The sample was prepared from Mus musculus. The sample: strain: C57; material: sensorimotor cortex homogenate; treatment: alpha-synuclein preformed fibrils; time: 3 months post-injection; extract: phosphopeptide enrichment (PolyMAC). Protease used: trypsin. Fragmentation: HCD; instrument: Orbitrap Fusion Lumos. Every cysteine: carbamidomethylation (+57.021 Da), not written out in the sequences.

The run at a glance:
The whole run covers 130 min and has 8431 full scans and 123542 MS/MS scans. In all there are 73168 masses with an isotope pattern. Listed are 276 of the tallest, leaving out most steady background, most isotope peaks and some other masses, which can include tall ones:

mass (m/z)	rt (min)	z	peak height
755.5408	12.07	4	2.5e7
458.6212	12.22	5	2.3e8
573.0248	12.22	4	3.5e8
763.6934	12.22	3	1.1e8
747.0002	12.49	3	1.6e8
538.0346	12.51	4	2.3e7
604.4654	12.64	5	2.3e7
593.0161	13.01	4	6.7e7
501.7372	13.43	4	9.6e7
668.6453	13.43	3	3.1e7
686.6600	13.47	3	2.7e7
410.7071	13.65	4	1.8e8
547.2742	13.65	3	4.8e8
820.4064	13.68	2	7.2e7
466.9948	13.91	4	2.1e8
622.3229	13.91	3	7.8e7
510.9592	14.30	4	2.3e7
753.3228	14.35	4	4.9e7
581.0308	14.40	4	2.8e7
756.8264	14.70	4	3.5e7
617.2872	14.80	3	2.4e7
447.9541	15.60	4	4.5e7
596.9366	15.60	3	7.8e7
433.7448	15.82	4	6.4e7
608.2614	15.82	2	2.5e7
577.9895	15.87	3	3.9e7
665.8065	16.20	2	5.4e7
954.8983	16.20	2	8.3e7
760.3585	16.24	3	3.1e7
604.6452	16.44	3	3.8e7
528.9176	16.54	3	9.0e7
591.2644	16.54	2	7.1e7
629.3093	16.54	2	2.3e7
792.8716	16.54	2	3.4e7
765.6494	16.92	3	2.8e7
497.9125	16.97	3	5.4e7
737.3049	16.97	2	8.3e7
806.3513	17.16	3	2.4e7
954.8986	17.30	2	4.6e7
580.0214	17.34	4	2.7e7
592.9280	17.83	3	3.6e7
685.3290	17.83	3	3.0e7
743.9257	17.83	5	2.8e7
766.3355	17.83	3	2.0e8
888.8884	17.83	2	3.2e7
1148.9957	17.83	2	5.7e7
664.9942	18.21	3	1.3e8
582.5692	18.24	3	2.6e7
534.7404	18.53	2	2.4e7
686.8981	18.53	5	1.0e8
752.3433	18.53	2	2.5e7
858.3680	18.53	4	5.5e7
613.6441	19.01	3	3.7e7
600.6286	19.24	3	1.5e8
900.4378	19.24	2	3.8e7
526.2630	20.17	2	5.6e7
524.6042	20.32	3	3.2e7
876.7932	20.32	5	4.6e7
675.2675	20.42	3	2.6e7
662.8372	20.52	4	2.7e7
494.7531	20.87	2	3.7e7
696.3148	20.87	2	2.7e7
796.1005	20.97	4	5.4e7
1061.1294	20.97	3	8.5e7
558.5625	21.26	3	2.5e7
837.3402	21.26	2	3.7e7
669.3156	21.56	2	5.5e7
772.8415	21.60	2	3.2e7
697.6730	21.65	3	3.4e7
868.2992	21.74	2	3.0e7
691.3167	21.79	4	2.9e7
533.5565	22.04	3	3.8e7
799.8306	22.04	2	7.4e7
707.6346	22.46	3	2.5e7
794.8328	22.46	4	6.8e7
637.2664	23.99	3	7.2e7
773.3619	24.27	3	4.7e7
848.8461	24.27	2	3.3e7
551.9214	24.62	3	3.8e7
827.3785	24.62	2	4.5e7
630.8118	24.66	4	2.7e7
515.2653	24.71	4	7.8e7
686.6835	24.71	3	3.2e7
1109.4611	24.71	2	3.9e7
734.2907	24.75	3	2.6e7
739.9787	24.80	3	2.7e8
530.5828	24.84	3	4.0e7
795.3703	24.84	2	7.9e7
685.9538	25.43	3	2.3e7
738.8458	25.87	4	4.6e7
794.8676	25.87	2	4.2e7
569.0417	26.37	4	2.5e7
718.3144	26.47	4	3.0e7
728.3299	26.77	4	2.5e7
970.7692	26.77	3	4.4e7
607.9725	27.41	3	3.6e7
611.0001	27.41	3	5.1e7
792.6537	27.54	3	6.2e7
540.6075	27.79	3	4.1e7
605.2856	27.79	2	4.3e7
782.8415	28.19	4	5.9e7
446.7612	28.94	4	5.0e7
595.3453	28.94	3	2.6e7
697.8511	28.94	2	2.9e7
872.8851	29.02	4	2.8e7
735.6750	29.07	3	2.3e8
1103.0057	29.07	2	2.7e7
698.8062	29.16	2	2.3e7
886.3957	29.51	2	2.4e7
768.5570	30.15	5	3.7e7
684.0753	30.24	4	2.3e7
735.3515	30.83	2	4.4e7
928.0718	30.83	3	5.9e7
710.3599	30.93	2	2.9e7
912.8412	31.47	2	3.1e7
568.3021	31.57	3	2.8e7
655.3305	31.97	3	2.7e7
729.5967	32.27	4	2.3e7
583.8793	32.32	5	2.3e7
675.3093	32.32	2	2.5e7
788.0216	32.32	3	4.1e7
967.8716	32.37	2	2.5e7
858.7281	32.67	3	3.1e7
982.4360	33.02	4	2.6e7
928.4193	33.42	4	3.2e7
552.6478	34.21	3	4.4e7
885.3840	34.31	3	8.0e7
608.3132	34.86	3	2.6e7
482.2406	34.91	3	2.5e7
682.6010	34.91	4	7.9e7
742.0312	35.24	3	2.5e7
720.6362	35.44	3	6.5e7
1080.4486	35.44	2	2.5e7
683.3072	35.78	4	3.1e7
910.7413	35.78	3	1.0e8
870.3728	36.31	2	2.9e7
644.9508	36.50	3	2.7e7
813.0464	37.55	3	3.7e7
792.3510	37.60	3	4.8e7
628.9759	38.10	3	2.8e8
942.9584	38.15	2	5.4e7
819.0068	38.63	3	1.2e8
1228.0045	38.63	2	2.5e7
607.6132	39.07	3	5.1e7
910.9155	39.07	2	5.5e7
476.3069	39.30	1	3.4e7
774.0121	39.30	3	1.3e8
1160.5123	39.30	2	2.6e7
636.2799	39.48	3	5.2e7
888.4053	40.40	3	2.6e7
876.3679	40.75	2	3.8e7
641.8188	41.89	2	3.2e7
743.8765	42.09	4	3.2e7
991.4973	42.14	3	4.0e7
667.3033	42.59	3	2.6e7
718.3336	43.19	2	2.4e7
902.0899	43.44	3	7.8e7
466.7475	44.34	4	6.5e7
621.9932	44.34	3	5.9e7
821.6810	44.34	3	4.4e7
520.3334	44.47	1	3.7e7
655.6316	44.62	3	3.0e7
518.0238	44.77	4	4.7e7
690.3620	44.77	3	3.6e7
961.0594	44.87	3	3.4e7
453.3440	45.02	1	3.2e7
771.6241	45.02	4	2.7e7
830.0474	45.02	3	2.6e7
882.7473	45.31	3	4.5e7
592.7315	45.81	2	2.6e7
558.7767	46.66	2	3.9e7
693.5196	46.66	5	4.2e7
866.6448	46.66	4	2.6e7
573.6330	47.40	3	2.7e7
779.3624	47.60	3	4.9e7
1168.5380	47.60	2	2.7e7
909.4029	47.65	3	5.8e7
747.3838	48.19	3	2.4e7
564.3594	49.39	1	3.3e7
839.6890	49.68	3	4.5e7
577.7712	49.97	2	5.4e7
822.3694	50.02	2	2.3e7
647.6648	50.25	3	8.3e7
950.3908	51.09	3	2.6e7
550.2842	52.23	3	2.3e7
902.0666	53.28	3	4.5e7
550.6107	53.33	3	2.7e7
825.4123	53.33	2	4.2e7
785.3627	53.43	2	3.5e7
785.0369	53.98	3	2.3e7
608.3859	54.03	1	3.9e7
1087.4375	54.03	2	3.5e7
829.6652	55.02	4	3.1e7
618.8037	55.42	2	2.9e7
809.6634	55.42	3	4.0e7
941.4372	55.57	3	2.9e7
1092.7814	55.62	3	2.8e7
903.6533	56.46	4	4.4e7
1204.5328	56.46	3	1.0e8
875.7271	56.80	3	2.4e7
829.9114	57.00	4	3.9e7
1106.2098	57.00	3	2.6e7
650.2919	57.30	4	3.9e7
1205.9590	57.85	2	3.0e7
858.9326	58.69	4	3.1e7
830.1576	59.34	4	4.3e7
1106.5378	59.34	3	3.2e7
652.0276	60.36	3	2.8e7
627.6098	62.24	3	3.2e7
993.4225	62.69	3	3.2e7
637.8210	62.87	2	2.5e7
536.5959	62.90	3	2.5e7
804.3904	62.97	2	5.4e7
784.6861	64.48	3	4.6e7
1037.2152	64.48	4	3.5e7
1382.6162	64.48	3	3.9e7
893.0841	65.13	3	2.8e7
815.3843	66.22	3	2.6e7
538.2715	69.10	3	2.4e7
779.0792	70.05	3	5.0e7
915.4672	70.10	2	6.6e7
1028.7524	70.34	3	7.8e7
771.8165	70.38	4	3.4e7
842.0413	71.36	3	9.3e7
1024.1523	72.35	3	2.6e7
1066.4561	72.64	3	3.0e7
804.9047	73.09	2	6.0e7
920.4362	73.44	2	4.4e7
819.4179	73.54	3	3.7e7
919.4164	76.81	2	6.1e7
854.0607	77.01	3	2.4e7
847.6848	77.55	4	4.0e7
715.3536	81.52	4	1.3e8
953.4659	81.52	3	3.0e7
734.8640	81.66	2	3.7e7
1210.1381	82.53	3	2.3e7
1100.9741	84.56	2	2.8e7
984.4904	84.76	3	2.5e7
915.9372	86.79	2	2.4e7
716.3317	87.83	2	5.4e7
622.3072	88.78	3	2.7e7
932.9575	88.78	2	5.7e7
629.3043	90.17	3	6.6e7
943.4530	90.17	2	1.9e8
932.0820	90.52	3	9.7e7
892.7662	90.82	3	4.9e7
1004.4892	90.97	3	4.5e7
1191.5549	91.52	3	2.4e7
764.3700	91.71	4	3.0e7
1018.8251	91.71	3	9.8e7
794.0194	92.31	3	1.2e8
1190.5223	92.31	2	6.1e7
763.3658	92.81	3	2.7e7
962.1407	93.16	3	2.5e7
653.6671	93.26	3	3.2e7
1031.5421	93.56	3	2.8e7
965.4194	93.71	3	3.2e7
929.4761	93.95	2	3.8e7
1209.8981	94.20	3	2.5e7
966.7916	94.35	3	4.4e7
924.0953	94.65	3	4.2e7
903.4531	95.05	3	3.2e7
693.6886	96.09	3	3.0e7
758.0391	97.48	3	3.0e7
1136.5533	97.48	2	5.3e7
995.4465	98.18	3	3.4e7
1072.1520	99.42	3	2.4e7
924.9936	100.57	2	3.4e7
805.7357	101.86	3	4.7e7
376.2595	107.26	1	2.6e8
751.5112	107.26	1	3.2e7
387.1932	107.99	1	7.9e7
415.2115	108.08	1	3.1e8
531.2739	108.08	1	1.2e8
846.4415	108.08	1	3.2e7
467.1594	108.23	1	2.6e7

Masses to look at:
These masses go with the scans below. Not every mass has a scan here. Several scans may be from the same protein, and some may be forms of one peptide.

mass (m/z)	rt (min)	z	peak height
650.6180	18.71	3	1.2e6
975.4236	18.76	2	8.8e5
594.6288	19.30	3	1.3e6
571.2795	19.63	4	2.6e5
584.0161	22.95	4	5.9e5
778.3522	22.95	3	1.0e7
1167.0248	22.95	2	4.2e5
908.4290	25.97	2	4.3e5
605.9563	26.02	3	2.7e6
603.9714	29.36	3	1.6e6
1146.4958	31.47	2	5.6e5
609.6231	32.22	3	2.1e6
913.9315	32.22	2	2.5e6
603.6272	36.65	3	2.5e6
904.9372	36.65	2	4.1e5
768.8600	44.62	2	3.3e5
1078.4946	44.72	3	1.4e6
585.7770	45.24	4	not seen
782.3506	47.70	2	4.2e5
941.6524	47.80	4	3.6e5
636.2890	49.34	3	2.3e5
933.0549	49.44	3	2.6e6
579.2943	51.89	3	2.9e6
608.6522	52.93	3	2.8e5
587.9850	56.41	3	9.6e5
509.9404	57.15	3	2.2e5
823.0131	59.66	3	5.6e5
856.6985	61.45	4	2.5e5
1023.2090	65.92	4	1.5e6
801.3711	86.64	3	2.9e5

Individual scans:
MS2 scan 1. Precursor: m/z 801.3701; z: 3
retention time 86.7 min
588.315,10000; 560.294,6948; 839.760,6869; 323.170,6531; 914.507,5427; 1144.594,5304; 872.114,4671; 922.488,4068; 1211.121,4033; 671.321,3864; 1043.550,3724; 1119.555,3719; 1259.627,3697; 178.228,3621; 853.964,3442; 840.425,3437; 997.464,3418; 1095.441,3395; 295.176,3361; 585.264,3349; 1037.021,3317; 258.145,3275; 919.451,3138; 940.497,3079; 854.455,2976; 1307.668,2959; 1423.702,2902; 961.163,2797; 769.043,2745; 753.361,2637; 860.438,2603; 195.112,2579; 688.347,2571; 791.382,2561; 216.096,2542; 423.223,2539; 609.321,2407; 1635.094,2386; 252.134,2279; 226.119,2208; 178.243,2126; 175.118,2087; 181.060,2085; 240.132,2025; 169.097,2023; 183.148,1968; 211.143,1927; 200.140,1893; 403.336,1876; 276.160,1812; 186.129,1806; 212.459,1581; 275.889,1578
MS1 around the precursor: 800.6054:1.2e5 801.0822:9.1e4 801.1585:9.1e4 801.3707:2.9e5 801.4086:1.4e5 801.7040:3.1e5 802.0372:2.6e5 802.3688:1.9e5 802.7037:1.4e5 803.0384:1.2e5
Assigned peaks: y(2) +EK = 276.160, y(3) +F = 423.223, y(4) +H = 560.294, y(5) +Q = 688.347, y(7) +LL = 914.507, y(8) +E = 1043.550, y(9) +T = 1144.594, y(10) +Y = 1307.668, y(14)²⁺ = 860.438, b(2) +SQ = 216.096, b(10) = 1095.441, y(2)-H2O = 258.145, y(5)-NH3 = 671.321, b(6)-H3PO4 = 585.264, b(10)-H3PO4 = 997.464
Match: SQKGDS(ph)PSIDYTELLQHFEK, probability 80%; S(ph)QKGDSPSIDYTELLQHFEK, probability 20%
From: Protein VAC14 homolog (Vac14, Q80WQ2)

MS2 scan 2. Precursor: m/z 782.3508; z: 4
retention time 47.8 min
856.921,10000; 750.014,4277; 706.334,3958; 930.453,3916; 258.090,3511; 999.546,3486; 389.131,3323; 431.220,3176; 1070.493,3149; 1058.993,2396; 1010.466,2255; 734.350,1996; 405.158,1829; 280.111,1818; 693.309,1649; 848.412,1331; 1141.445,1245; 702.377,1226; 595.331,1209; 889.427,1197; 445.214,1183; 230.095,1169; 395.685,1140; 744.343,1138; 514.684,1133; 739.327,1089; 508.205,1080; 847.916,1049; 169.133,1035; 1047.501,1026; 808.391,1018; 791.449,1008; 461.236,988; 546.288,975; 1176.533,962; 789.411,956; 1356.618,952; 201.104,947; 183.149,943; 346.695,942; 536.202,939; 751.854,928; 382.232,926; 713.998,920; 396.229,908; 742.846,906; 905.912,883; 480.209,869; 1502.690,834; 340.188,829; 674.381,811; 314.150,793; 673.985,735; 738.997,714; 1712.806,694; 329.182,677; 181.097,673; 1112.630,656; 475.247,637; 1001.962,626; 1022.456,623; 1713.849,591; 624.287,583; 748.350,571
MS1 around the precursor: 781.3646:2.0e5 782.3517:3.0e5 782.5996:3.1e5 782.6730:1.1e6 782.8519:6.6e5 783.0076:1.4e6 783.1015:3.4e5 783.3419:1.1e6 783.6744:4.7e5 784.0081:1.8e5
Assigned peaks: y(4) = 461.236, y(6) +LQ = 702.377, y(9) +PTV = 999.546, y(10) +L = 1112.630, y(18)²⁺ = 1070.493, y(18)³⁺ = 713.998, b(5) = 624.287, b(6)-H3PO4 = 693.309, b(7)-H3PO4²⁺ = 395.685, b(8)-H3PO4 = 889.427, b(8)-H3PO4²⁺ = 445.214
Match: RKS(ph)TAS(ph)PVPCEEQCHSLPTVLQGQEK, probability 65%; RKST(ph)AS(ph)PVPCEEQCHSLPTVLQGQEK, probability 25%
From: Junction-mediating and -regulatory protein (Jmy, Q9QXM1)

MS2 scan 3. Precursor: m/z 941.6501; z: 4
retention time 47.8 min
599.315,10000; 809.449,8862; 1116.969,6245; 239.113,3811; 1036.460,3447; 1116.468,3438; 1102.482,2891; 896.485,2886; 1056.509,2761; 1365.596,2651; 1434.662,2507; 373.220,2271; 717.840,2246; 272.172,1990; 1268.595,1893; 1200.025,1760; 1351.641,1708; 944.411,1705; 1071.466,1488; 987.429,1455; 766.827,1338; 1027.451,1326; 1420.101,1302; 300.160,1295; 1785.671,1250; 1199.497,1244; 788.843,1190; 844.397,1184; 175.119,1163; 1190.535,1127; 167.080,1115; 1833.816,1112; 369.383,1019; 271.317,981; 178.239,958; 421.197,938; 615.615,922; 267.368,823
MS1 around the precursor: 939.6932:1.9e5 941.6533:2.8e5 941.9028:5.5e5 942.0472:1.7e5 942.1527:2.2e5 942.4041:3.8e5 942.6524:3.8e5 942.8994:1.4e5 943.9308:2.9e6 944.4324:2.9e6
Assigned peaks: y(1) +R = 175.119, y(2) +P = 272.172, y(3) +T = 373.220, y(5) +PE = 599.315, y(5)²⁺ = 300.160, y(7) +PL = 809.449, y(8) +S = 896.485, y(9) +C = 1056.509, y(11) +PN(deam) = 1268.595, y(13)²⁺ +PS(ph) = 766.827, b(2) +HT = 239.113, b(22)²⁺ = 1036.460, b(23)²⁺ +C = 1116.468, y(13)-H3PO4 = 1434.662, y(13)-H3PO4²⁺ = 717.840, b(22)-H2O²⁺ = 1027.451, b(23)²⁺ iso1 = 1116.969
Match: HTSSSGAAEGASCSERPAGSLACPS(ph)PN(deam)CSPLPETPR, probability 90%
From: G protein-regulated inducer of neurite outgrowth 1 (Gprin1, Q3UNH4)

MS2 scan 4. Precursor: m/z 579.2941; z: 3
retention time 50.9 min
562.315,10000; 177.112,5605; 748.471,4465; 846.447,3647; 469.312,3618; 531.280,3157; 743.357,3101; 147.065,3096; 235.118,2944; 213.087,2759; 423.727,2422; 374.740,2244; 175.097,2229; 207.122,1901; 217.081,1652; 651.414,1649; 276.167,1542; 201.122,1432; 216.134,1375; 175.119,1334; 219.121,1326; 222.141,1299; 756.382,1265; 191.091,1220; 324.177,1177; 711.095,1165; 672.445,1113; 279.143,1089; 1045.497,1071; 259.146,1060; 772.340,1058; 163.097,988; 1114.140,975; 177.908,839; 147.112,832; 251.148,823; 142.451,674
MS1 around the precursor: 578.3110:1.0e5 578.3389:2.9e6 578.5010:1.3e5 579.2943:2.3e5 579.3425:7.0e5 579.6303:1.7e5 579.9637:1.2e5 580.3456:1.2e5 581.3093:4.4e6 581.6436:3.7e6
Assigned peaks: y(1) +K = 147.112, y(4) +PPK = 469.312, y(7) +PLS(ph) = 846.447, y(7)²⁺ = 423.727, b(2) +SK = 216.134, b(5) +ESV = 531.280, b(7) +PD = 743.357, y(6)-H3PO4 = 651.414, y(7)-H3PO4 = 748.471, y(7)-H3PO4²⁺ = 374.740
Match: SKESVPDFPLS(ph)PPKK, probability 99%
From: Stathmin (Stmn1, P54227)

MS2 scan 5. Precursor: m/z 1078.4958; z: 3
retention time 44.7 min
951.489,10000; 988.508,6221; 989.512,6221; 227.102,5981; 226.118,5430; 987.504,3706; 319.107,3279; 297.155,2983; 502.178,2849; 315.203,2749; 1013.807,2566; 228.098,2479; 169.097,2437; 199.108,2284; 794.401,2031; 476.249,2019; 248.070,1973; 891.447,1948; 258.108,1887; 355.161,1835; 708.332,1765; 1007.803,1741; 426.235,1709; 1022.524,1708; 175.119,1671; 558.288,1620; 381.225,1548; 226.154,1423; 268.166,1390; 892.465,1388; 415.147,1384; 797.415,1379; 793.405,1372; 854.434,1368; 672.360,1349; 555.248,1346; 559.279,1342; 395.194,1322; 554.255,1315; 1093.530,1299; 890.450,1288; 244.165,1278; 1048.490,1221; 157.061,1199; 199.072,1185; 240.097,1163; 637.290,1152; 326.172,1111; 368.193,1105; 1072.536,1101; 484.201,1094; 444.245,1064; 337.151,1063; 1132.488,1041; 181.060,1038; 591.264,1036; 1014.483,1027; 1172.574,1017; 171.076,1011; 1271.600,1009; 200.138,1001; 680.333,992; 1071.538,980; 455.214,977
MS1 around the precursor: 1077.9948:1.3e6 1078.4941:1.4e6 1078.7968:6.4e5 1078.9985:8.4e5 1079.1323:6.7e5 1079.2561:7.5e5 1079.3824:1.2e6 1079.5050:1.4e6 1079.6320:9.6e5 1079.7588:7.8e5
Assigned peaks: nothing assigned
Match: none found

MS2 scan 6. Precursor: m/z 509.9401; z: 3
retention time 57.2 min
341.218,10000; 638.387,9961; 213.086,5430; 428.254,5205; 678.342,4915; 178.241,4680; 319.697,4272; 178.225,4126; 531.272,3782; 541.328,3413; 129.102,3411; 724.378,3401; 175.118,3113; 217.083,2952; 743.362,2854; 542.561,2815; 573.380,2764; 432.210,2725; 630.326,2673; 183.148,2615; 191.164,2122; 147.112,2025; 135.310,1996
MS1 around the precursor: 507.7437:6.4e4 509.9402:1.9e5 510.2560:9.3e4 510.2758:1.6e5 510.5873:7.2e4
Against scan 4, the neutral mass is about 208.06 Da lighter. Shared peaks include that scan's b(5), b(7) and y(1). Shifted by that mass, divided by the ion's charge: scan 4's y(7) to 638.387 (y(6) here), y(7)²⁺ to 319.697 (y(6)²⁺ here).
Assigned peaks: y(1) +K = 147.112, y(3) +PP = 341.218, y(4) +S = 428.254, y(5) +L = 541.328, y(6) +P = 638.387, y(6)²⁺ = 319.697, b(4) = 432.210, b(5) +V = 531.272, b(7) +PD = 743.362, y(1)-H2O = 129.102, internal PD = 213.086, internal ES = 217.083
Match: SKESVPDFPLSPPK, probability 99%
From: Stathmin (Stmn1, P54227)

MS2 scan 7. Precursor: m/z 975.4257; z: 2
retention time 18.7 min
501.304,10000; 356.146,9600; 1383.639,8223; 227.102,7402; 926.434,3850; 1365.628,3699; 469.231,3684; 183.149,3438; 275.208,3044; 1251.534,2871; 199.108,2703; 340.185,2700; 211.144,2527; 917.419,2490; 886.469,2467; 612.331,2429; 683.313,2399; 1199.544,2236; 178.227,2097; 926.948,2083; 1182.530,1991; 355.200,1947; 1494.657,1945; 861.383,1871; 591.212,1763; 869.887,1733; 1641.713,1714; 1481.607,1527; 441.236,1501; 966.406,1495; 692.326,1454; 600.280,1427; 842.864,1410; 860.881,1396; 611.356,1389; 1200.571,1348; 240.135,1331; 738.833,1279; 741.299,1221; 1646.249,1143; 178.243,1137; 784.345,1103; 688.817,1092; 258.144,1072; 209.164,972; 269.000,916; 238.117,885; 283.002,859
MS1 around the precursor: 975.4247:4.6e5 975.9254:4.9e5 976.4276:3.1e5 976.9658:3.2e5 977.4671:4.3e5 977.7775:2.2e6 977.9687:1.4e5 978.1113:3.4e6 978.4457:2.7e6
Assigned peaks: y(2) +KK = 275.208, y(4) +PE = 501.304, y(7) +EQQ = 886.469, y(12) = 1481.607, y(12)²⁺ = 741.299, b(2) +LP = 211.144, b(3) +E = 340.185, b(4) +E = 469.231, y(5)-H2O = 611.356, y(5)-NH3 = 612.331, y(10)-H3PO4 = 1199.544, y(10)-H3PO4²⁺ = 600.280, y(12)-H3PO4 = 1383.639, y(12)-H3PO4²⁺ = 692.326, y(14)-H3PO4 = 1641.713, y(15)-H3PO4²⁺ = 869.887, a(2) = 183.149, a(4) = 441.236, p-H3PO4²⁺ = 926.434, p-H2O²⁺ = 966.406, internal PE-CO = 199.108, internal PE = 227.102, internal EK-H2O = 240.135, internal EK = 258.144, internal PEK = 355.200, internal PEE = 356.146
Match: LPEEPSS(ph)EDEQQPEKK, probability 90%; LPEEPS(ph)SEDEQQPEKK, probability 5%
From: Intersectin-1 (Itsn1, Q9Z0R4)

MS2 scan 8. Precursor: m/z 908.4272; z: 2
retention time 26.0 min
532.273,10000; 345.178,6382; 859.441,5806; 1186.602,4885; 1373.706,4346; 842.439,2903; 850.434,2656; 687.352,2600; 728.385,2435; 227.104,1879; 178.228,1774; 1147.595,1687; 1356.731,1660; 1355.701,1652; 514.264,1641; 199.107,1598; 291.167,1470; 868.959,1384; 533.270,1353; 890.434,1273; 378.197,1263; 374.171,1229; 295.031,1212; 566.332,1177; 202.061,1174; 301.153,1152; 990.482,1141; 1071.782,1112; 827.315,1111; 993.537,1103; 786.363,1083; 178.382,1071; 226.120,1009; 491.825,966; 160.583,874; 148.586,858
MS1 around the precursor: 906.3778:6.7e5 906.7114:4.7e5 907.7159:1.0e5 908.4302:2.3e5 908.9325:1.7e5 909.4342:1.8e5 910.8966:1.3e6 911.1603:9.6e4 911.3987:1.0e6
Assigned peaks: y(3) +SGK = 291.167, y(4) +S = 378.197, y(6) +PG = 532.273, b(3) +KTD = 345.178, b(9) = 990.482, y(6)-H2O = 514.264, y(8)-H3PO4 = 728.385, y(14)-H3PO4 = 1373.706, y(14)-H3PO4²⁺ = 687.352, b(11)-H3PO4 = 1186.602, p-H3PO4²⁺ = 859.441, internal PE-CO = 199.107, internal PE = 227.104, internal PEF = 374.171
Match: KTDPEFSGKLT(ph)PGSSGK, probability 90%
From: G protein-regulated inducer of neurite outgrowth 1 (Gprin1, Q3UNH4)

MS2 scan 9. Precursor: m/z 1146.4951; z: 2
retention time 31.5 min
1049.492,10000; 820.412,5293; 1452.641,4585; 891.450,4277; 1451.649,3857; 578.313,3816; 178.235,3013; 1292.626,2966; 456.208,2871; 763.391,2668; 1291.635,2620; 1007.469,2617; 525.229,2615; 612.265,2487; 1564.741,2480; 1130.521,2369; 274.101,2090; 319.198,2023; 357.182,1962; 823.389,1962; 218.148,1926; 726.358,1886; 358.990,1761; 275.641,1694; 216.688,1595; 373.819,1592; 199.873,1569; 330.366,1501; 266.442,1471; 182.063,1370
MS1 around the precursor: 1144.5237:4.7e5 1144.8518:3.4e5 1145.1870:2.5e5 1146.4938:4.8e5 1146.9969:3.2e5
Assigned peaks: y(2) +AK = 218.148, y(3) +T = 319.198, y(6) +GTT = 578.313, y(9) +GGA = 763.391, y(10) +G = 820.412, y(11) +A = 891.450, y(15) = 1291.635, y(16) +C = 1451.649, y(17) +I = 1564.741, y(16) iso1 = 1452.641
Match: SSSIS(ph)GEICGSQQAGGGAGTTTAK, probability 30%; SSS(ph)ISGEICGSQQAGGGAGTTTAK, probability 25%; SS(ph)SISGEICGSQQAGGGAGTTTAK, probability 20%; S(ph)SSISGEICGSQQAGGGAGTTTAK, probability 15%
From: Regulating synaptic membrane exocytosis protein 3 (Rims3, Q80U57)

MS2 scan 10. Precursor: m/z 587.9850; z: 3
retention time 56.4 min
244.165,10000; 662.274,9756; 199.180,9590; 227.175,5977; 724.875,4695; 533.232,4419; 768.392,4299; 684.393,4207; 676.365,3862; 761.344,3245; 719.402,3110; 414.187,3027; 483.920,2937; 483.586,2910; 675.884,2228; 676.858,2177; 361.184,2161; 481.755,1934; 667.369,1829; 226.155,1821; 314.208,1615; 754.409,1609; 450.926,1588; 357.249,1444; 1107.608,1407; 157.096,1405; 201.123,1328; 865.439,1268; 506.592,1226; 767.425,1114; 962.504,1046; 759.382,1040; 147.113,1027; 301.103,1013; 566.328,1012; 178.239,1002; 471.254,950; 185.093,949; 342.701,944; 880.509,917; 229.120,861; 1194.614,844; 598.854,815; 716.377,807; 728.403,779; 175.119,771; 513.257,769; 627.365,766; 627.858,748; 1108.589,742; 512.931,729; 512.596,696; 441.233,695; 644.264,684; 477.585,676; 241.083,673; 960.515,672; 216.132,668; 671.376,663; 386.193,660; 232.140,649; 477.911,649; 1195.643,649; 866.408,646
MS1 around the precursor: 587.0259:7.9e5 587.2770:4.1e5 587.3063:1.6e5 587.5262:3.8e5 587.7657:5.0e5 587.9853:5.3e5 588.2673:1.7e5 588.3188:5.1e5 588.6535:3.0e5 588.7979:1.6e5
Assigned peaks: y(1) +K = 147.113, y(2) +P = 244.165, y(3) +L = 357.249, y(6) +PTE = 684.393, y(6)²⁺ = 342.701, y(13)²⁺ = 724.875, y(13)³⁺ = 483.586, y(14)²⁺ +S = 768.392, y(14)³⁺ = 512.596, b(2) +LL = 227.175, b(3) +S = 314.208, y(2)-H2O = 226.155, y(6)-NH3 = 667.369, y(11)-H3PO4²⁺ = 598.854, y(12)-H3PO4²⁺ = 627.365, y(13)-H3PO4²⁺ = 675.884, y(14)-H3PO4²⁺ = 719.402, y(14)-H2O²⁺ = 759.382, b(8)-NH3 = 767.425, b(9)-NH3 = 880.509, a(2) = 199.180, internal SP-CO = 157.096, internal SP = 185.093, internal LS = 201.123, internal SK = 216.132, internal PTEL = 441.233, internal PGTSK = 471.254, y(13)³⁺ iso1 = 483.920, y(14)³⁺ iso1 = 512.931
Match: LLSPGTSKIT(ph)PTELPK, probability 75%; LLSPGTS(ph)KITPTELPK, probability 15%; LLSPGT(ph)SKITPTELPK, probability 10%
From: Intersectin-1 (Itsn1, Q9Z0R4)

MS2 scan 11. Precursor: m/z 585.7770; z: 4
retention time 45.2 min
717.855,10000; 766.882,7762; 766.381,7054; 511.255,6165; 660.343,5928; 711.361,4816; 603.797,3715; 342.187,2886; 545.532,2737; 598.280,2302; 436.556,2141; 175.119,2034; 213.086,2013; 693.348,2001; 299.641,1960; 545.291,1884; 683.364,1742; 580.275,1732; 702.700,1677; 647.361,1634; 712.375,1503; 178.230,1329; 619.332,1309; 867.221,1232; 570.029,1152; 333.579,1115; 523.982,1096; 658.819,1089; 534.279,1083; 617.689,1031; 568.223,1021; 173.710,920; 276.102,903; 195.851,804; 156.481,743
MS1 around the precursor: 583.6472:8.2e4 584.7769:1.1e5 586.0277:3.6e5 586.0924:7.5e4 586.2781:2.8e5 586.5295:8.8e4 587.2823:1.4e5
Assigned peaks: y(6) = 580.275, y(12)²⁺ = 603.797, y(13)²⁺ +L = 660.343, y(14)²⁺ +D = 717.855, y(15)²⁺ +P = 766.381, y(15)³⁺ = 511.255, b(2) +M(ox)Q = 276.102, b(5)-H3PO4 = 598.280, b(5)-H3PO4²⁺ = 299.641, b(6)-H3PO4 = 711.361, internal PD = 213.086, y(15)²⁺ iso1 = 766.882
Match: M(ox)QRPS(ph)LPDLSRPNTASGTGMK, probability 90%
From: WAS/WASL-interacting protein family member 2 (Wipf2, Q6PEV3)

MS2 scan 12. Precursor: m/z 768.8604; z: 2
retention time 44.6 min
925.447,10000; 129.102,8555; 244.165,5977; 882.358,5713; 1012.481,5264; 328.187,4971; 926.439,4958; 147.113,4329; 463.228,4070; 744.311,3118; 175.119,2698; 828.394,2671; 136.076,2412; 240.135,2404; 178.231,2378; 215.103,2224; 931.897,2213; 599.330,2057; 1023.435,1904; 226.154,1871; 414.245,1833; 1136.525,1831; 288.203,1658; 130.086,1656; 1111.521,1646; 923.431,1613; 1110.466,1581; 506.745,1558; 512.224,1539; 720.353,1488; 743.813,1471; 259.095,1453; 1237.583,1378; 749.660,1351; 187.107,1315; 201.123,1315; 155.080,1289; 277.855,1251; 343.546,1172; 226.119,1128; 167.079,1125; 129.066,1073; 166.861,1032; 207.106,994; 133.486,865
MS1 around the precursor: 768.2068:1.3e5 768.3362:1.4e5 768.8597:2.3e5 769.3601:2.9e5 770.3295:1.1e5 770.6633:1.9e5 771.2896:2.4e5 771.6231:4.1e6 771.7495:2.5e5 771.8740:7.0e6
Assigned peaks: y(1) +R = 175.119, y(2) +L = 288.203, y(4) +GS(ph) = 512.224, y(10) = 1023.435, y(11) +S = 1110.466, b(2) +VD = 215.103, b(3) +I = 328.187, y(4)-H3PO4 = 414.245, y(6)-H3PO4 = 599.330, y(9)-H3PO4 = 828.394, y(10)-H3PO4 = 925.447, y(10)-H3PO4²⁺ = 463.228, y(11)-H3PO4 = 1012.481, y(11)-H3PO4²⁺ = 506.745, a(2) = 187.107
Match: VDIVSPGGDNAGS(ph)LR, probability 99%
From: G protein-regulated inducer of neurite outgrowth 1 (Gprin1, Q3UNH4)

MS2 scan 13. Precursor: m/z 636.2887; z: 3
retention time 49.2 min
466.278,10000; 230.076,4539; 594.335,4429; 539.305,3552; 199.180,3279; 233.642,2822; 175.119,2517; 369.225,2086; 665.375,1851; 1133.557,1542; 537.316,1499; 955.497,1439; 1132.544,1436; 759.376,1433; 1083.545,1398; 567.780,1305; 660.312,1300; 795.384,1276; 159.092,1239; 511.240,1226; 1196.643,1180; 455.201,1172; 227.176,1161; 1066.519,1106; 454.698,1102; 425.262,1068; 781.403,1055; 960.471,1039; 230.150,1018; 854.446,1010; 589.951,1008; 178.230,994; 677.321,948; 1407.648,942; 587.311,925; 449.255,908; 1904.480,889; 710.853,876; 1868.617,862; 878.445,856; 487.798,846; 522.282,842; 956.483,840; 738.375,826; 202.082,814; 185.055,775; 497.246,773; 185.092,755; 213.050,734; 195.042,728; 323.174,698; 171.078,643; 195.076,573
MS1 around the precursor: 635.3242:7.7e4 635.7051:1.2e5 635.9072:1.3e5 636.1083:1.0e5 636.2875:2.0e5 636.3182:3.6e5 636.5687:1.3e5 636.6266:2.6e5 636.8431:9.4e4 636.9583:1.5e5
Assigned peaks: y(1) +R = 175.119, y(3) +PP = 369.225, y(4) +P = 466.278, y(4)²⁺ = 233.642, y(5) +A = 537.316, y(6) +G = 594.335, y(7) +A = 665.375, b(2) +DN = 230.076, b(6) = 677.321, y(4)-NH3 = 449.255, y(11)-H3PO4 = 1132.544, b(2)-NH3 = 213.050, a(2) = 202.082, internal TK = 230.150, imm. W = 159.092, y(11)-H3PO4 iso1 = 1133.557
Match: DNFTKAPS(ph)WDAGAPPPR, probability 98%
From: G protein-regulated inducer of neurite outgrowth 1 (Gprin1, Q3UNH4)

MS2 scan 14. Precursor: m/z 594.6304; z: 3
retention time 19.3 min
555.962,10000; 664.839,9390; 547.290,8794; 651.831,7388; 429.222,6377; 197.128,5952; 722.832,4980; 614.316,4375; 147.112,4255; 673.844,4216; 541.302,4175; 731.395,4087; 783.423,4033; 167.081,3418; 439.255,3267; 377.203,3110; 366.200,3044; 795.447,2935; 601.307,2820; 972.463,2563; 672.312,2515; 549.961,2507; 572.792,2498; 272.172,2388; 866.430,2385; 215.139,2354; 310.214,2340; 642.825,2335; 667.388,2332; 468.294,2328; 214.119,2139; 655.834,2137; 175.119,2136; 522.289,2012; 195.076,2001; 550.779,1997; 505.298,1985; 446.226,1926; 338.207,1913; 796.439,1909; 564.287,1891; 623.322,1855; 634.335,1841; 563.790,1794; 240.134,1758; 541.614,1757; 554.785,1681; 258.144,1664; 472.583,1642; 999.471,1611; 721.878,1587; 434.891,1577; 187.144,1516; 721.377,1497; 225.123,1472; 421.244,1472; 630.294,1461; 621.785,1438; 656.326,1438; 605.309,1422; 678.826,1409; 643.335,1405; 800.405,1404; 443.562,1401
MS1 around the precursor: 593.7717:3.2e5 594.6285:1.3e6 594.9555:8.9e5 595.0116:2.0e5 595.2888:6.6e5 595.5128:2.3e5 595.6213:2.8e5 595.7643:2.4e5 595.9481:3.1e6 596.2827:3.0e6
Assigned peaks: nothing assigned
Match: unassigned

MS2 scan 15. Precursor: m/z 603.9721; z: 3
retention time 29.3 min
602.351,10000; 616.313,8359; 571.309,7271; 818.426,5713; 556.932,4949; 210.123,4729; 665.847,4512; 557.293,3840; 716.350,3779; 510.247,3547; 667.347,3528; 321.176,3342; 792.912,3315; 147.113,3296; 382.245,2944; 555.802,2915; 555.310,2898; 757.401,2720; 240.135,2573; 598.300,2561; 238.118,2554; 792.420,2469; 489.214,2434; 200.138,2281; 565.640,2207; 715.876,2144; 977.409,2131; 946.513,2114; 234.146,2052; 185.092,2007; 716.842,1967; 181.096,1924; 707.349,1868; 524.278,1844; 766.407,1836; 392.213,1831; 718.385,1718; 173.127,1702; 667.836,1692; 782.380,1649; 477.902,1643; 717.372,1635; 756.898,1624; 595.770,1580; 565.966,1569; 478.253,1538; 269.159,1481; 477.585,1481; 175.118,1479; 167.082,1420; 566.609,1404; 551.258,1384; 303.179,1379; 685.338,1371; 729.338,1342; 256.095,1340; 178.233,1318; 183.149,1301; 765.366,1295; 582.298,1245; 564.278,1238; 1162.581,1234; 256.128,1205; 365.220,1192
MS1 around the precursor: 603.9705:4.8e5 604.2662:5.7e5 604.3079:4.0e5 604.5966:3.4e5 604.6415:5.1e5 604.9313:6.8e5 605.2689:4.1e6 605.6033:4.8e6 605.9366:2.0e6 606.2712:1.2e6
Assigned peaks: y(1) +K = 147.113, y(2) +S = 234.146, y(3) +S = 321.176, y(4) +A = 392.213, y(6) +PL = 602.351, y(7) +D = 717.372, y(8) +T = 818.426, y(9) +K = 946.513, y(11) +SE = 1162.581, y(13)²⁺ +PA = 665.847, b(2) +KA = 200.138, y(15)-H3PO4²⁺ = 756.898, y(16)-H3PO4²⁺ = 792.420, b(3)-H3PO4 = 269.159, b(4)-H3PO4 = 382.245, b(8)-H3PO4 = 766.407, b(11)-H3PO4²⁺ = 555.802, b(11)-H2O²⁺ = 595.770, p-H3PO4³⁺ = 571.309, p-NH3³⁺ = 598.300, internal PAS-H2O = 238.118, internal PAS = 256.128, y(15)-H3PO4²⁺ iso1 = 757.401
Match: KAS(ph)LPASEKTDPLASSK, probability 99%
From: G protein-regulated inducer of neurite outgrowth 1 (Gprin1, Q3UNH4)

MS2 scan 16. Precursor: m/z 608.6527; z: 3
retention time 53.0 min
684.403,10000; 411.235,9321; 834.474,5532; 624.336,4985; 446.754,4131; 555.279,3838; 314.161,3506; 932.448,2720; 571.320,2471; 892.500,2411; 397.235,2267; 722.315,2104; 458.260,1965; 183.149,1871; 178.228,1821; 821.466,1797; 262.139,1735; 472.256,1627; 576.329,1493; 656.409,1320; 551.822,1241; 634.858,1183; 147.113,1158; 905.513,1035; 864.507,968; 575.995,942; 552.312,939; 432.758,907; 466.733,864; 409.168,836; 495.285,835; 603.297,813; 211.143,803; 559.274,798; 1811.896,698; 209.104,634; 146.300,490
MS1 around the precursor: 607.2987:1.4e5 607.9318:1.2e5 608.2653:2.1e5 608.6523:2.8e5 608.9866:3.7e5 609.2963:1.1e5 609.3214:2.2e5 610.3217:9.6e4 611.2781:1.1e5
Assigned peaks: y(1) +K = 147.113, y(2) +D = 262.139, y(4) +PV = 458.260, y(6) +PS(ph) = 722.315, y(8) +PL = 932.448, y(8)²⁺ = 466.733, b(4) = 472.256, b(5) +V = 571.320, b(6) +I = 684.403, b(7) +H = 821.466, b(7)²⁺ = 411.235, b(8) +A = 892.500, b(8)²⁺ = 446.754, b(9)²⁺ +P = 495.285, b(10)²⁺ +L = 551.822, y(6)-H3PO4 = 624.336, y(8)-H3PO4 = 834.474, y(9)-H3PO4 = 905.513, b(12)-H3PO4²⁺ = 634.858, a(6) = 656.409, a(8) = 864.507, p-H3PO4³⁺ = 575.995, internal PL-CO = 183.149, internal HA = 209.104, internal PL = 211.143, p-H3PO4³⁺ iso1 = 576.329
Match: LRSDVIHAPLPS(ph)PVDK, probability 99%
From: Sarcolemmal membrane-associated protein (Slmap, Q3URD3)

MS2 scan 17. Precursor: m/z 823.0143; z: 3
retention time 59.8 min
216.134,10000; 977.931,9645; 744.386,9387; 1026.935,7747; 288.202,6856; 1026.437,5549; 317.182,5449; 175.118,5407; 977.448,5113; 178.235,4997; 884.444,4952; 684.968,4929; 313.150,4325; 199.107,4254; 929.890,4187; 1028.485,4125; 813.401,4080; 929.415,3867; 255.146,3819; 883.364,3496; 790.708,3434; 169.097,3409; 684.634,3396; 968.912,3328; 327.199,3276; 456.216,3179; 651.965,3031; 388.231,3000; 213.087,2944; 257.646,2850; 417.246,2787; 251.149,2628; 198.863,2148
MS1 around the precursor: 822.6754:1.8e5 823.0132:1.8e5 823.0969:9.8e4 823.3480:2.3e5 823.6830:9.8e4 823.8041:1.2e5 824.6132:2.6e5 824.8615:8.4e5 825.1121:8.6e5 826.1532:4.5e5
Assigned peaks: nothing assigned
Match: unknown

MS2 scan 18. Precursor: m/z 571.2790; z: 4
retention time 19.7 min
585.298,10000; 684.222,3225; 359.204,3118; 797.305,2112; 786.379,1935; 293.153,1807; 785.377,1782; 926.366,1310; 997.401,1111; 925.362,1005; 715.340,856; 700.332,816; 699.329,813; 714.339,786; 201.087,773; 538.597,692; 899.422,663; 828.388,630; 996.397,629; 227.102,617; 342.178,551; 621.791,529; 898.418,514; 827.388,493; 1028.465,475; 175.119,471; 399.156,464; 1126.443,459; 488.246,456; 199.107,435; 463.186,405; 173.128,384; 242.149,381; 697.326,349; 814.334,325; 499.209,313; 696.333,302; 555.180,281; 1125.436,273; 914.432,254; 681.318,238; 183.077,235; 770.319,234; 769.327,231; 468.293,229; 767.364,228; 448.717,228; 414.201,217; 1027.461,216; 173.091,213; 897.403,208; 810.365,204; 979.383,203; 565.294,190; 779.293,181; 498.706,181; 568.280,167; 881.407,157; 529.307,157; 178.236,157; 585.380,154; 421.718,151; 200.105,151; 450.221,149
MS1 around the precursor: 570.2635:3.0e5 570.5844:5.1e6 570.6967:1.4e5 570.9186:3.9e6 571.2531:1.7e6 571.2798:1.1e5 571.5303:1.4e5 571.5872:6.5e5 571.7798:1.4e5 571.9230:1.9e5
Assigned peaks: y(12)²⁺ = 565.294, b(2) +AE = 201.087, b(8) = 925.362, b(9) +A = 996.397, b(13)²⁺ = 697.326, b(2)-H2O = 183.077, b(8)-H3PO4 = 827.388, b(9)-H3PO4 = 898.418, a(2) = 173.091, b(8)-H3PO4 iso1 = 828.388, b(9)-H3PO4 iso1 = 899.422, b(8) iso1 = 926.366, b(9) iso1 = 997.401
Match: AEEMALS(ph)LARAVAGGDEQAAIK picked at isotope +1, probability 30%; RGSGQDLAGPAPETLEQTEGATP, probability 15%
From: RanBP-type and C3HC4-type zinc finger-containing protein 1 (Rbck1, Q9WUB0), if the peptide is right

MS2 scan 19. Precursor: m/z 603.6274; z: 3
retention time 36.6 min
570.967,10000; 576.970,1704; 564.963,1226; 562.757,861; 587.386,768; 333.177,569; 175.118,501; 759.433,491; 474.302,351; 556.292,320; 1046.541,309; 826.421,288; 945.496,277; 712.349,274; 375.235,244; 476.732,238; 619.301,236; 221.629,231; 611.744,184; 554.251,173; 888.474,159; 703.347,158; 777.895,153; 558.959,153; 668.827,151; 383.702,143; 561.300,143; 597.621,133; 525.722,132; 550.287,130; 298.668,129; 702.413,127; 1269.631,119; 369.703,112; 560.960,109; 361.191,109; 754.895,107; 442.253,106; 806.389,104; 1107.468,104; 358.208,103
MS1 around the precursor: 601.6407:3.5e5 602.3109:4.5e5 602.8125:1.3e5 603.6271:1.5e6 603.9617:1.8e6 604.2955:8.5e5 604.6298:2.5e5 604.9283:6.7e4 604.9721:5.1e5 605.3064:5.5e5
Assigned peaks: y(1) +R = 175.118, y(3) +SL = 375.235, y(4) +V = 474.302, y(5) +L = 587.386, y(6) +D = 702.413, y(7) +G = 759.433, y(8) +E = 888.474, y(9) +G = 945.496, y(10) +T = 1046.541, b(3) +RER = 442.253, b(3)²⁺ = 221.629, b(5)²⁺ +PG = 298.668, b(9)²⁺ = 525.722, b(11)²⁺ +GD = 611.744, y(3)-NH3 = 358.208, y(13)-H3PO4 = 1269.631, y(15)-H3PO4²⁺ = 777.895, b(6)-H3PO4²⁺ = 333.177, b(7)-H3PO4²⁺ = 383.702, b(9)-H3PO4²⁺ = 476.732, b(11)-H3PO4²⁺ = 562.757, b(12)-H3PO4²⁺ = 619.301, b(13)-H3PO4²⁺ = 668.827, b(14)-H3PO4²⁺ = 712.349, p-H3PO4³⁺ = 570.967, p-H2O³⁺ = 597.621
Match: RERPGS(ph)TGEGDLVSLR, probability 98%
From: G protein-regulated inducer of neurite outgrowth 1 (Gprin1, Q3UNH4)

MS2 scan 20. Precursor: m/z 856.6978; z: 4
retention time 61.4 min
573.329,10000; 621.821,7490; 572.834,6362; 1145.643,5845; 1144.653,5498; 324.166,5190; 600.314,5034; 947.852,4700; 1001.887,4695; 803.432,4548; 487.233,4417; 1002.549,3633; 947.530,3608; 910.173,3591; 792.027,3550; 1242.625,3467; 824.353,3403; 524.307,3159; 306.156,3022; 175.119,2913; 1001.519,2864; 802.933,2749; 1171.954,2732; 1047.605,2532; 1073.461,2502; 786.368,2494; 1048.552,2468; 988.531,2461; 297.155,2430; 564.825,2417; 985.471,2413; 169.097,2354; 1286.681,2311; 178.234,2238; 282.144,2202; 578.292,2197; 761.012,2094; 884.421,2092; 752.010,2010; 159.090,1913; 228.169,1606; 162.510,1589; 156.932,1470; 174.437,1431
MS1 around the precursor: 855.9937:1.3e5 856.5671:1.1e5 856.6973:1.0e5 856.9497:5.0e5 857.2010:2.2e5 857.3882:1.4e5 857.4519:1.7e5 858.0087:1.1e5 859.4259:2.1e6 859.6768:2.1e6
Assigned peaks: y(1) +R = 175.119, y(11) = 1242.625, y(11)²⁺ = 621.821, b(3) +VSH = 324.166, b(4) +Y = 487.233, b(5) +I = 600.314, b(9) = 1001.519, b(11)²⁺ +GP = 578.292, b(15)²⁺ = 802.933, y(10)-H3PO4 = 1047.605, y(10)-H3PO4²⁺ = 524.307, y(11)-H3PO4 = 1144.653, y(11)-H3PO4²⁺ = 572.834, y(20)-NH3²⁺ = 1048.552, b(2)-H2O = 169.097, b(3)-H2O = 306.156, internal PPS = 282.144, internal PAQ = 297.155, b(15)²⁺ iso1 = 803.432
Match: VSHYIINSSGPRPPVPPSPAQPPPGVS(ph)PSRLR, probability 85%
From: Adapter molecule crk (Crk, Q64010)

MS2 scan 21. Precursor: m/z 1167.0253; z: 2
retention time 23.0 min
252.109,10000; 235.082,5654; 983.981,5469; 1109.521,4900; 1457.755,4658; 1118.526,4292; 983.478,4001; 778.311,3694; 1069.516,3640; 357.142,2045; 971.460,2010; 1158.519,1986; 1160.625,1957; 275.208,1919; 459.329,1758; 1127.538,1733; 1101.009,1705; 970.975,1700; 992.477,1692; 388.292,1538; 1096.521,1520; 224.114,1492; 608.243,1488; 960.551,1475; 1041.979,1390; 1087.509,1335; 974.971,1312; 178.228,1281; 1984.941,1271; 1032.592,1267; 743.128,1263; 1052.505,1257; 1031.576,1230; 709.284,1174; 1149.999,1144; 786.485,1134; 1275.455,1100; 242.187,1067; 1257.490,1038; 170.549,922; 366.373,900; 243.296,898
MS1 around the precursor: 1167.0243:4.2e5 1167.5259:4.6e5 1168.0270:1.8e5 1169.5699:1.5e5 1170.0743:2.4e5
Assigned peaks: y(2) +KK = 275.208, y(3) +L = 388.292, y(4) +A = 459.329, y(9) = 786.485, y(11) +SS = 960.551, y(12) +A = 1031.576, y(13) +E = 1160.625, y(16) +PEA = 1457.755, b(2) +NH = 252.109, b(6) = 608.243, b(7) +T = 709.284, y(22)-H3PO4²⁺ = 992.477, y(23)-H2O²⁺ = 1101.009, b(2)-NH3 = 235.082, b(8)-H3PO4 = 778.311, a(2) = 224.114, p-NH3²⁺ = 1158.519, internal LK = 242.187, internal PGSD = 357.142
Match: NHPGSDTS(ph)PEAEASSGGGGVALKK, probability 90%
From: Large neutral amino acids transporter small subunit 2 (Slc7a8, Q9QXW9)

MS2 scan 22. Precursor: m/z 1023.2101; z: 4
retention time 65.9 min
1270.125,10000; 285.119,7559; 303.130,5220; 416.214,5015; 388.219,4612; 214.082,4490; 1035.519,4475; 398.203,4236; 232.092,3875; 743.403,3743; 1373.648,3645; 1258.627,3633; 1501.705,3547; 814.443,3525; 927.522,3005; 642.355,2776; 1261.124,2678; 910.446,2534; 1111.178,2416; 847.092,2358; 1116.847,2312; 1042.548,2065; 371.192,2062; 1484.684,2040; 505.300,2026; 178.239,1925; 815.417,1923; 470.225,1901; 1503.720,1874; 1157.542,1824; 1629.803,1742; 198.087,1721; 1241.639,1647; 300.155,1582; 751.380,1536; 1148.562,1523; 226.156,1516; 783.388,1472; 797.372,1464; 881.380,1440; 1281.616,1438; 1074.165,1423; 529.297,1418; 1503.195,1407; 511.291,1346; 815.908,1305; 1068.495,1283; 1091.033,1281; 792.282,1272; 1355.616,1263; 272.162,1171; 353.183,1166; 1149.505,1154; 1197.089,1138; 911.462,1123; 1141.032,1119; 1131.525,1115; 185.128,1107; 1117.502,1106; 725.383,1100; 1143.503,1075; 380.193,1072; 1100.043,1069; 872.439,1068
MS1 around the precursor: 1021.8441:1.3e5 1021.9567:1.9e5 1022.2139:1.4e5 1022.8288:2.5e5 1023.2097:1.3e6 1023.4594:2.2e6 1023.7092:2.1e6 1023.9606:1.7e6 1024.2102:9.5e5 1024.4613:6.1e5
Assigned peaks: y(5) = 505.300, y(6) +H = 642.355, y(7) +T = 743.403, y(8) +A = 814.443, y(9) +L = 927.522, y(10) +D = 1042.548, y(12) +SE = 1258.627, y(13) +D = 1373.648, y(14) +Q = 1501.705, y(15) +K = 1629.803, y(15)²⁺ = 815.417, y(19)²⁺ = 1035.519, y(20)²⁺ +E = 1100.043, y(21)²⁺ +D = 1157.542, y(23)²⁺ +PK = 1270.125, y(23)³⁺ = 847.092, b(3) +SGS = 232.092, b(4) +A = 303.130, b(5) +L = 416.214, b(6) +L = 529.297, b(9) +QSQ = 872.439, y(7)-H2O = 725.383, y(14)-NH3 = 1484.684, y(20)-H2O²⁺ = 1091.033, y(21)-H2O²⁺ = 1148.562, y(23)-H2O²⁺ = 1261.124, b(3)-H2O = 214.082, b(4)-H2O = 285.119, b(5)-H2O = 398.203, b(6)-H2O = 511.291, a(5) = 388.219, internal AL = 185.128, internal PK = 226.156, internal SAL = 272.162, internal DLA = 300.155, internal EDPK = 470.225
Match: SGSALLQSQS(ph)S(ph)TEDPKDEPTELKQDSEDLATHSSALK, probability 30%; SGSALLQSQSS(ph)T(ph)EDPKDEPTELKQDSEDLATHSSALK, probability 20%; SGSALLQSQS(ph)ST(ph)EDPKDEPTELKQDSEDLATHSSALK, probability 15%; SGSALLQS(ph)QS(ph)STEDPKDEPTELKQDSEDLATHSSALK, probability 15%
From: E3 ubiquitin-protein ligase BRE1A (Rnf20, Q5DTM8), if the peptide is right

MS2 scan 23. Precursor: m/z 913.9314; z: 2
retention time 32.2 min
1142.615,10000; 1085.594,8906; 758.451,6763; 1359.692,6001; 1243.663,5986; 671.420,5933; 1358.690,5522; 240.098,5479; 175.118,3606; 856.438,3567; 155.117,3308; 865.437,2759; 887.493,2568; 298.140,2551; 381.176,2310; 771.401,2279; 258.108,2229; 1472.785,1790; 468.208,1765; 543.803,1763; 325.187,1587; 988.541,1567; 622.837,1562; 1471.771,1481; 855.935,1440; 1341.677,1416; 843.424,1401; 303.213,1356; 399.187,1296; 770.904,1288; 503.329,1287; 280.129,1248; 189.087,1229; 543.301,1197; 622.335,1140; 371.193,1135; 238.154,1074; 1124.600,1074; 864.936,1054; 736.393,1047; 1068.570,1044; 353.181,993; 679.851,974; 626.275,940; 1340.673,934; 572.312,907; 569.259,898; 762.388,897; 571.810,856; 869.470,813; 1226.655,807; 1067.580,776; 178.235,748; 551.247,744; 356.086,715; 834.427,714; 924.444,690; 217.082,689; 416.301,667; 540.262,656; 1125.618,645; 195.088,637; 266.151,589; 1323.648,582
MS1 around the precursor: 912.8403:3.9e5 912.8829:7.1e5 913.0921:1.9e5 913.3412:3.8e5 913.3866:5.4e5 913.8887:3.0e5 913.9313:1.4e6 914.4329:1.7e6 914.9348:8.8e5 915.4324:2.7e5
Assigned peaks: y(1) +R = 175.118, y(2) +K = 303.213, y(3) +L = 416.301, y(4) +S = 503.329, y(6) +PA = 671.420, y(7) +S = 758.451, y(8) +E = 887.493, y(9) +T = 988.541, y(10) +P = 1085.594, y(10)²⁺ = 543.301, y(11) +G = 1142.615, y(11)²⁺ = 571.810, y(12) +T = 1243.663, y(12)²⁺ = 622.335, y(13) +D = 1358.690, y(13)²⁺ = 679.851, y(14) +I = 1471.771, y(14)²⁺ = 736.393, b(2) +ST = 189.087, b(3) +S(ph) = 356.086, y(10)-H2O = 1067.580, y(10)-NH3 = 1068.570, y(11)-H2O = 1124.600, y(13)-H2O = 1340.673, y(15)-H3PO4²⁺ = 770.904, b(3)-H3PO4 = 258.108, b(4)-H3PO4 = 371.193, p-H3PO4²⁺ = 864.936, internal DT = 217.082, y(11)²⁺ iso1 = 572.312, y(12)²⁺ iso1 = 622.837, y(15)-H3PO4²⁺ iso1 = 771.401, y(13)-H2O iso1 = 1341.677, y(13) iso1 = 1359.692, y(14) iso1 = 1472.785
Match: STS(ph)IDTGPTESPASLKR, probability 98%
From: Intersectin-1 (Itsn1, Q9Z0R4)

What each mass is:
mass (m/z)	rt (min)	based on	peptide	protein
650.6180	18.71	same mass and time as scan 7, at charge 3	LPEEPSS(ph)EDEQQPEKK (site uncertain)	Itsn1
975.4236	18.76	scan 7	LPEEPSS(ph)EDEQQPEKK (site uncertain)	Itsn1
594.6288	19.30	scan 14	not assigned	-
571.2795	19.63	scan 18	AEEMALS(ph)LARAVAGGDEQAAIK picked at isotope +1 (only a guess)	Rbck1, if the peptide is right
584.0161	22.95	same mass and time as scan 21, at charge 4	NHPGSDTS(ph)PEAEASSGGGGVALKK	Slc7a8
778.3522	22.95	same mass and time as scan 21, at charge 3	NHPGSDTS(ph)PEAEASSGGGGVALKK	Slc7a8
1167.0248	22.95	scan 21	NHPGSDTS(ph)PEAEASSGGGGVALKK	Slc7a8
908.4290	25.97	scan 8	KTDPEFSGKLT(ph)PGSSGK	Gprin1
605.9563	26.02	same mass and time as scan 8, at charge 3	KTDPEFSGKLT(ph)PGSSGK	Gprin1
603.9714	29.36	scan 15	KAS(ph)LPASEKTDPLASSK	Gprin1
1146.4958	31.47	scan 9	SSSIS(ph)GEICGSQQAGGGAGTTTAK (site uncertain)	Rims3
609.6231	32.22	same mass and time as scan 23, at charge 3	STS(ph)IDTGPTESPASLKR	Itsn1
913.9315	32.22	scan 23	STS(ph)IDTGPTESPASLKR	Itsn1
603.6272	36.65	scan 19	RERPGS(ph)TGEGDLVSLR	Gprin1
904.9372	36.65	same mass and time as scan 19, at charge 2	RERPGS(ph)TGEGDLVSLR	Gprin1
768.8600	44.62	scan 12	VDIVSPGGDNAGS(ph)LR	Gprin1
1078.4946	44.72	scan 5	not assigned	-
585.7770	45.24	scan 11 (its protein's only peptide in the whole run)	M(ox)QRPS(ph)LPDLSRPNTASGTGMK	Wipf2 (rests on one peptide)
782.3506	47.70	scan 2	RKS(ph)TAS(ph)PVPCEEQCHSLPTVLQGQEK (site uncertain)	Jmy
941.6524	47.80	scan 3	HTSSSGAAEGASCSERPAGSLACPS(ph)PN(deam)CSPLPETPR	Gprin1
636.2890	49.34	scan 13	DNFTKAPS(ph)WDAGAPPPR	Gprin1
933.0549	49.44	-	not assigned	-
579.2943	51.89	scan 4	SKESVPDFPLS(ph)PPKK	Stmn1
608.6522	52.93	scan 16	LRSDVIHAPLPS(ph)PVDK	Slmap
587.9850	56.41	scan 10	LLSPGTSKIT(ph)PTELPK (site uncertain)	Itsn1
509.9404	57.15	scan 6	SKESVPDFPLSPPK	Stmn1
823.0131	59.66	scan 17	not assigned	-
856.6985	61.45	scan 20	VSHYIINSSGPRPPVPPSPAQPPPGVS(ph)PSRLR	Crk
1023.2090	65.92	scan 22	SGSALLQSQS(ph)S(ph)TEDPKDEPTELKQDSEDLATHSSALK (only a guess)	Rnf20, if the peptide is right
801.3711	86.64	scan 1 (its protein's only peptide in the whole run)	SQKGDS(ph)PSIDYTELLQHFEK (site uncertain)	Vac14 (rests on one peptide)

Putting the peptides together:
- Scans 3, 8, 12, 13, 15 and 19: 6 peptides of G protein-regulated inducer of neurite outgrowth 1 (Gprin1, Q3UNH4). These scans cover residues 29-64, 178-192, 214-229, 246-262, 466-482 and 707-723 of its 932 residues.
- Scans 4 and 6: 2 peptides of Stathmin (Stmn1, P54227). These scans cover residues 28-42 of its 149 residues.
- Scans 7, 10 and 23: 3 peptides of Intersectin-1 (Itsn1, Q9Z0R4). These scans cover residues 329-344, 969-985 and 1128-1143 of its 1714 residues.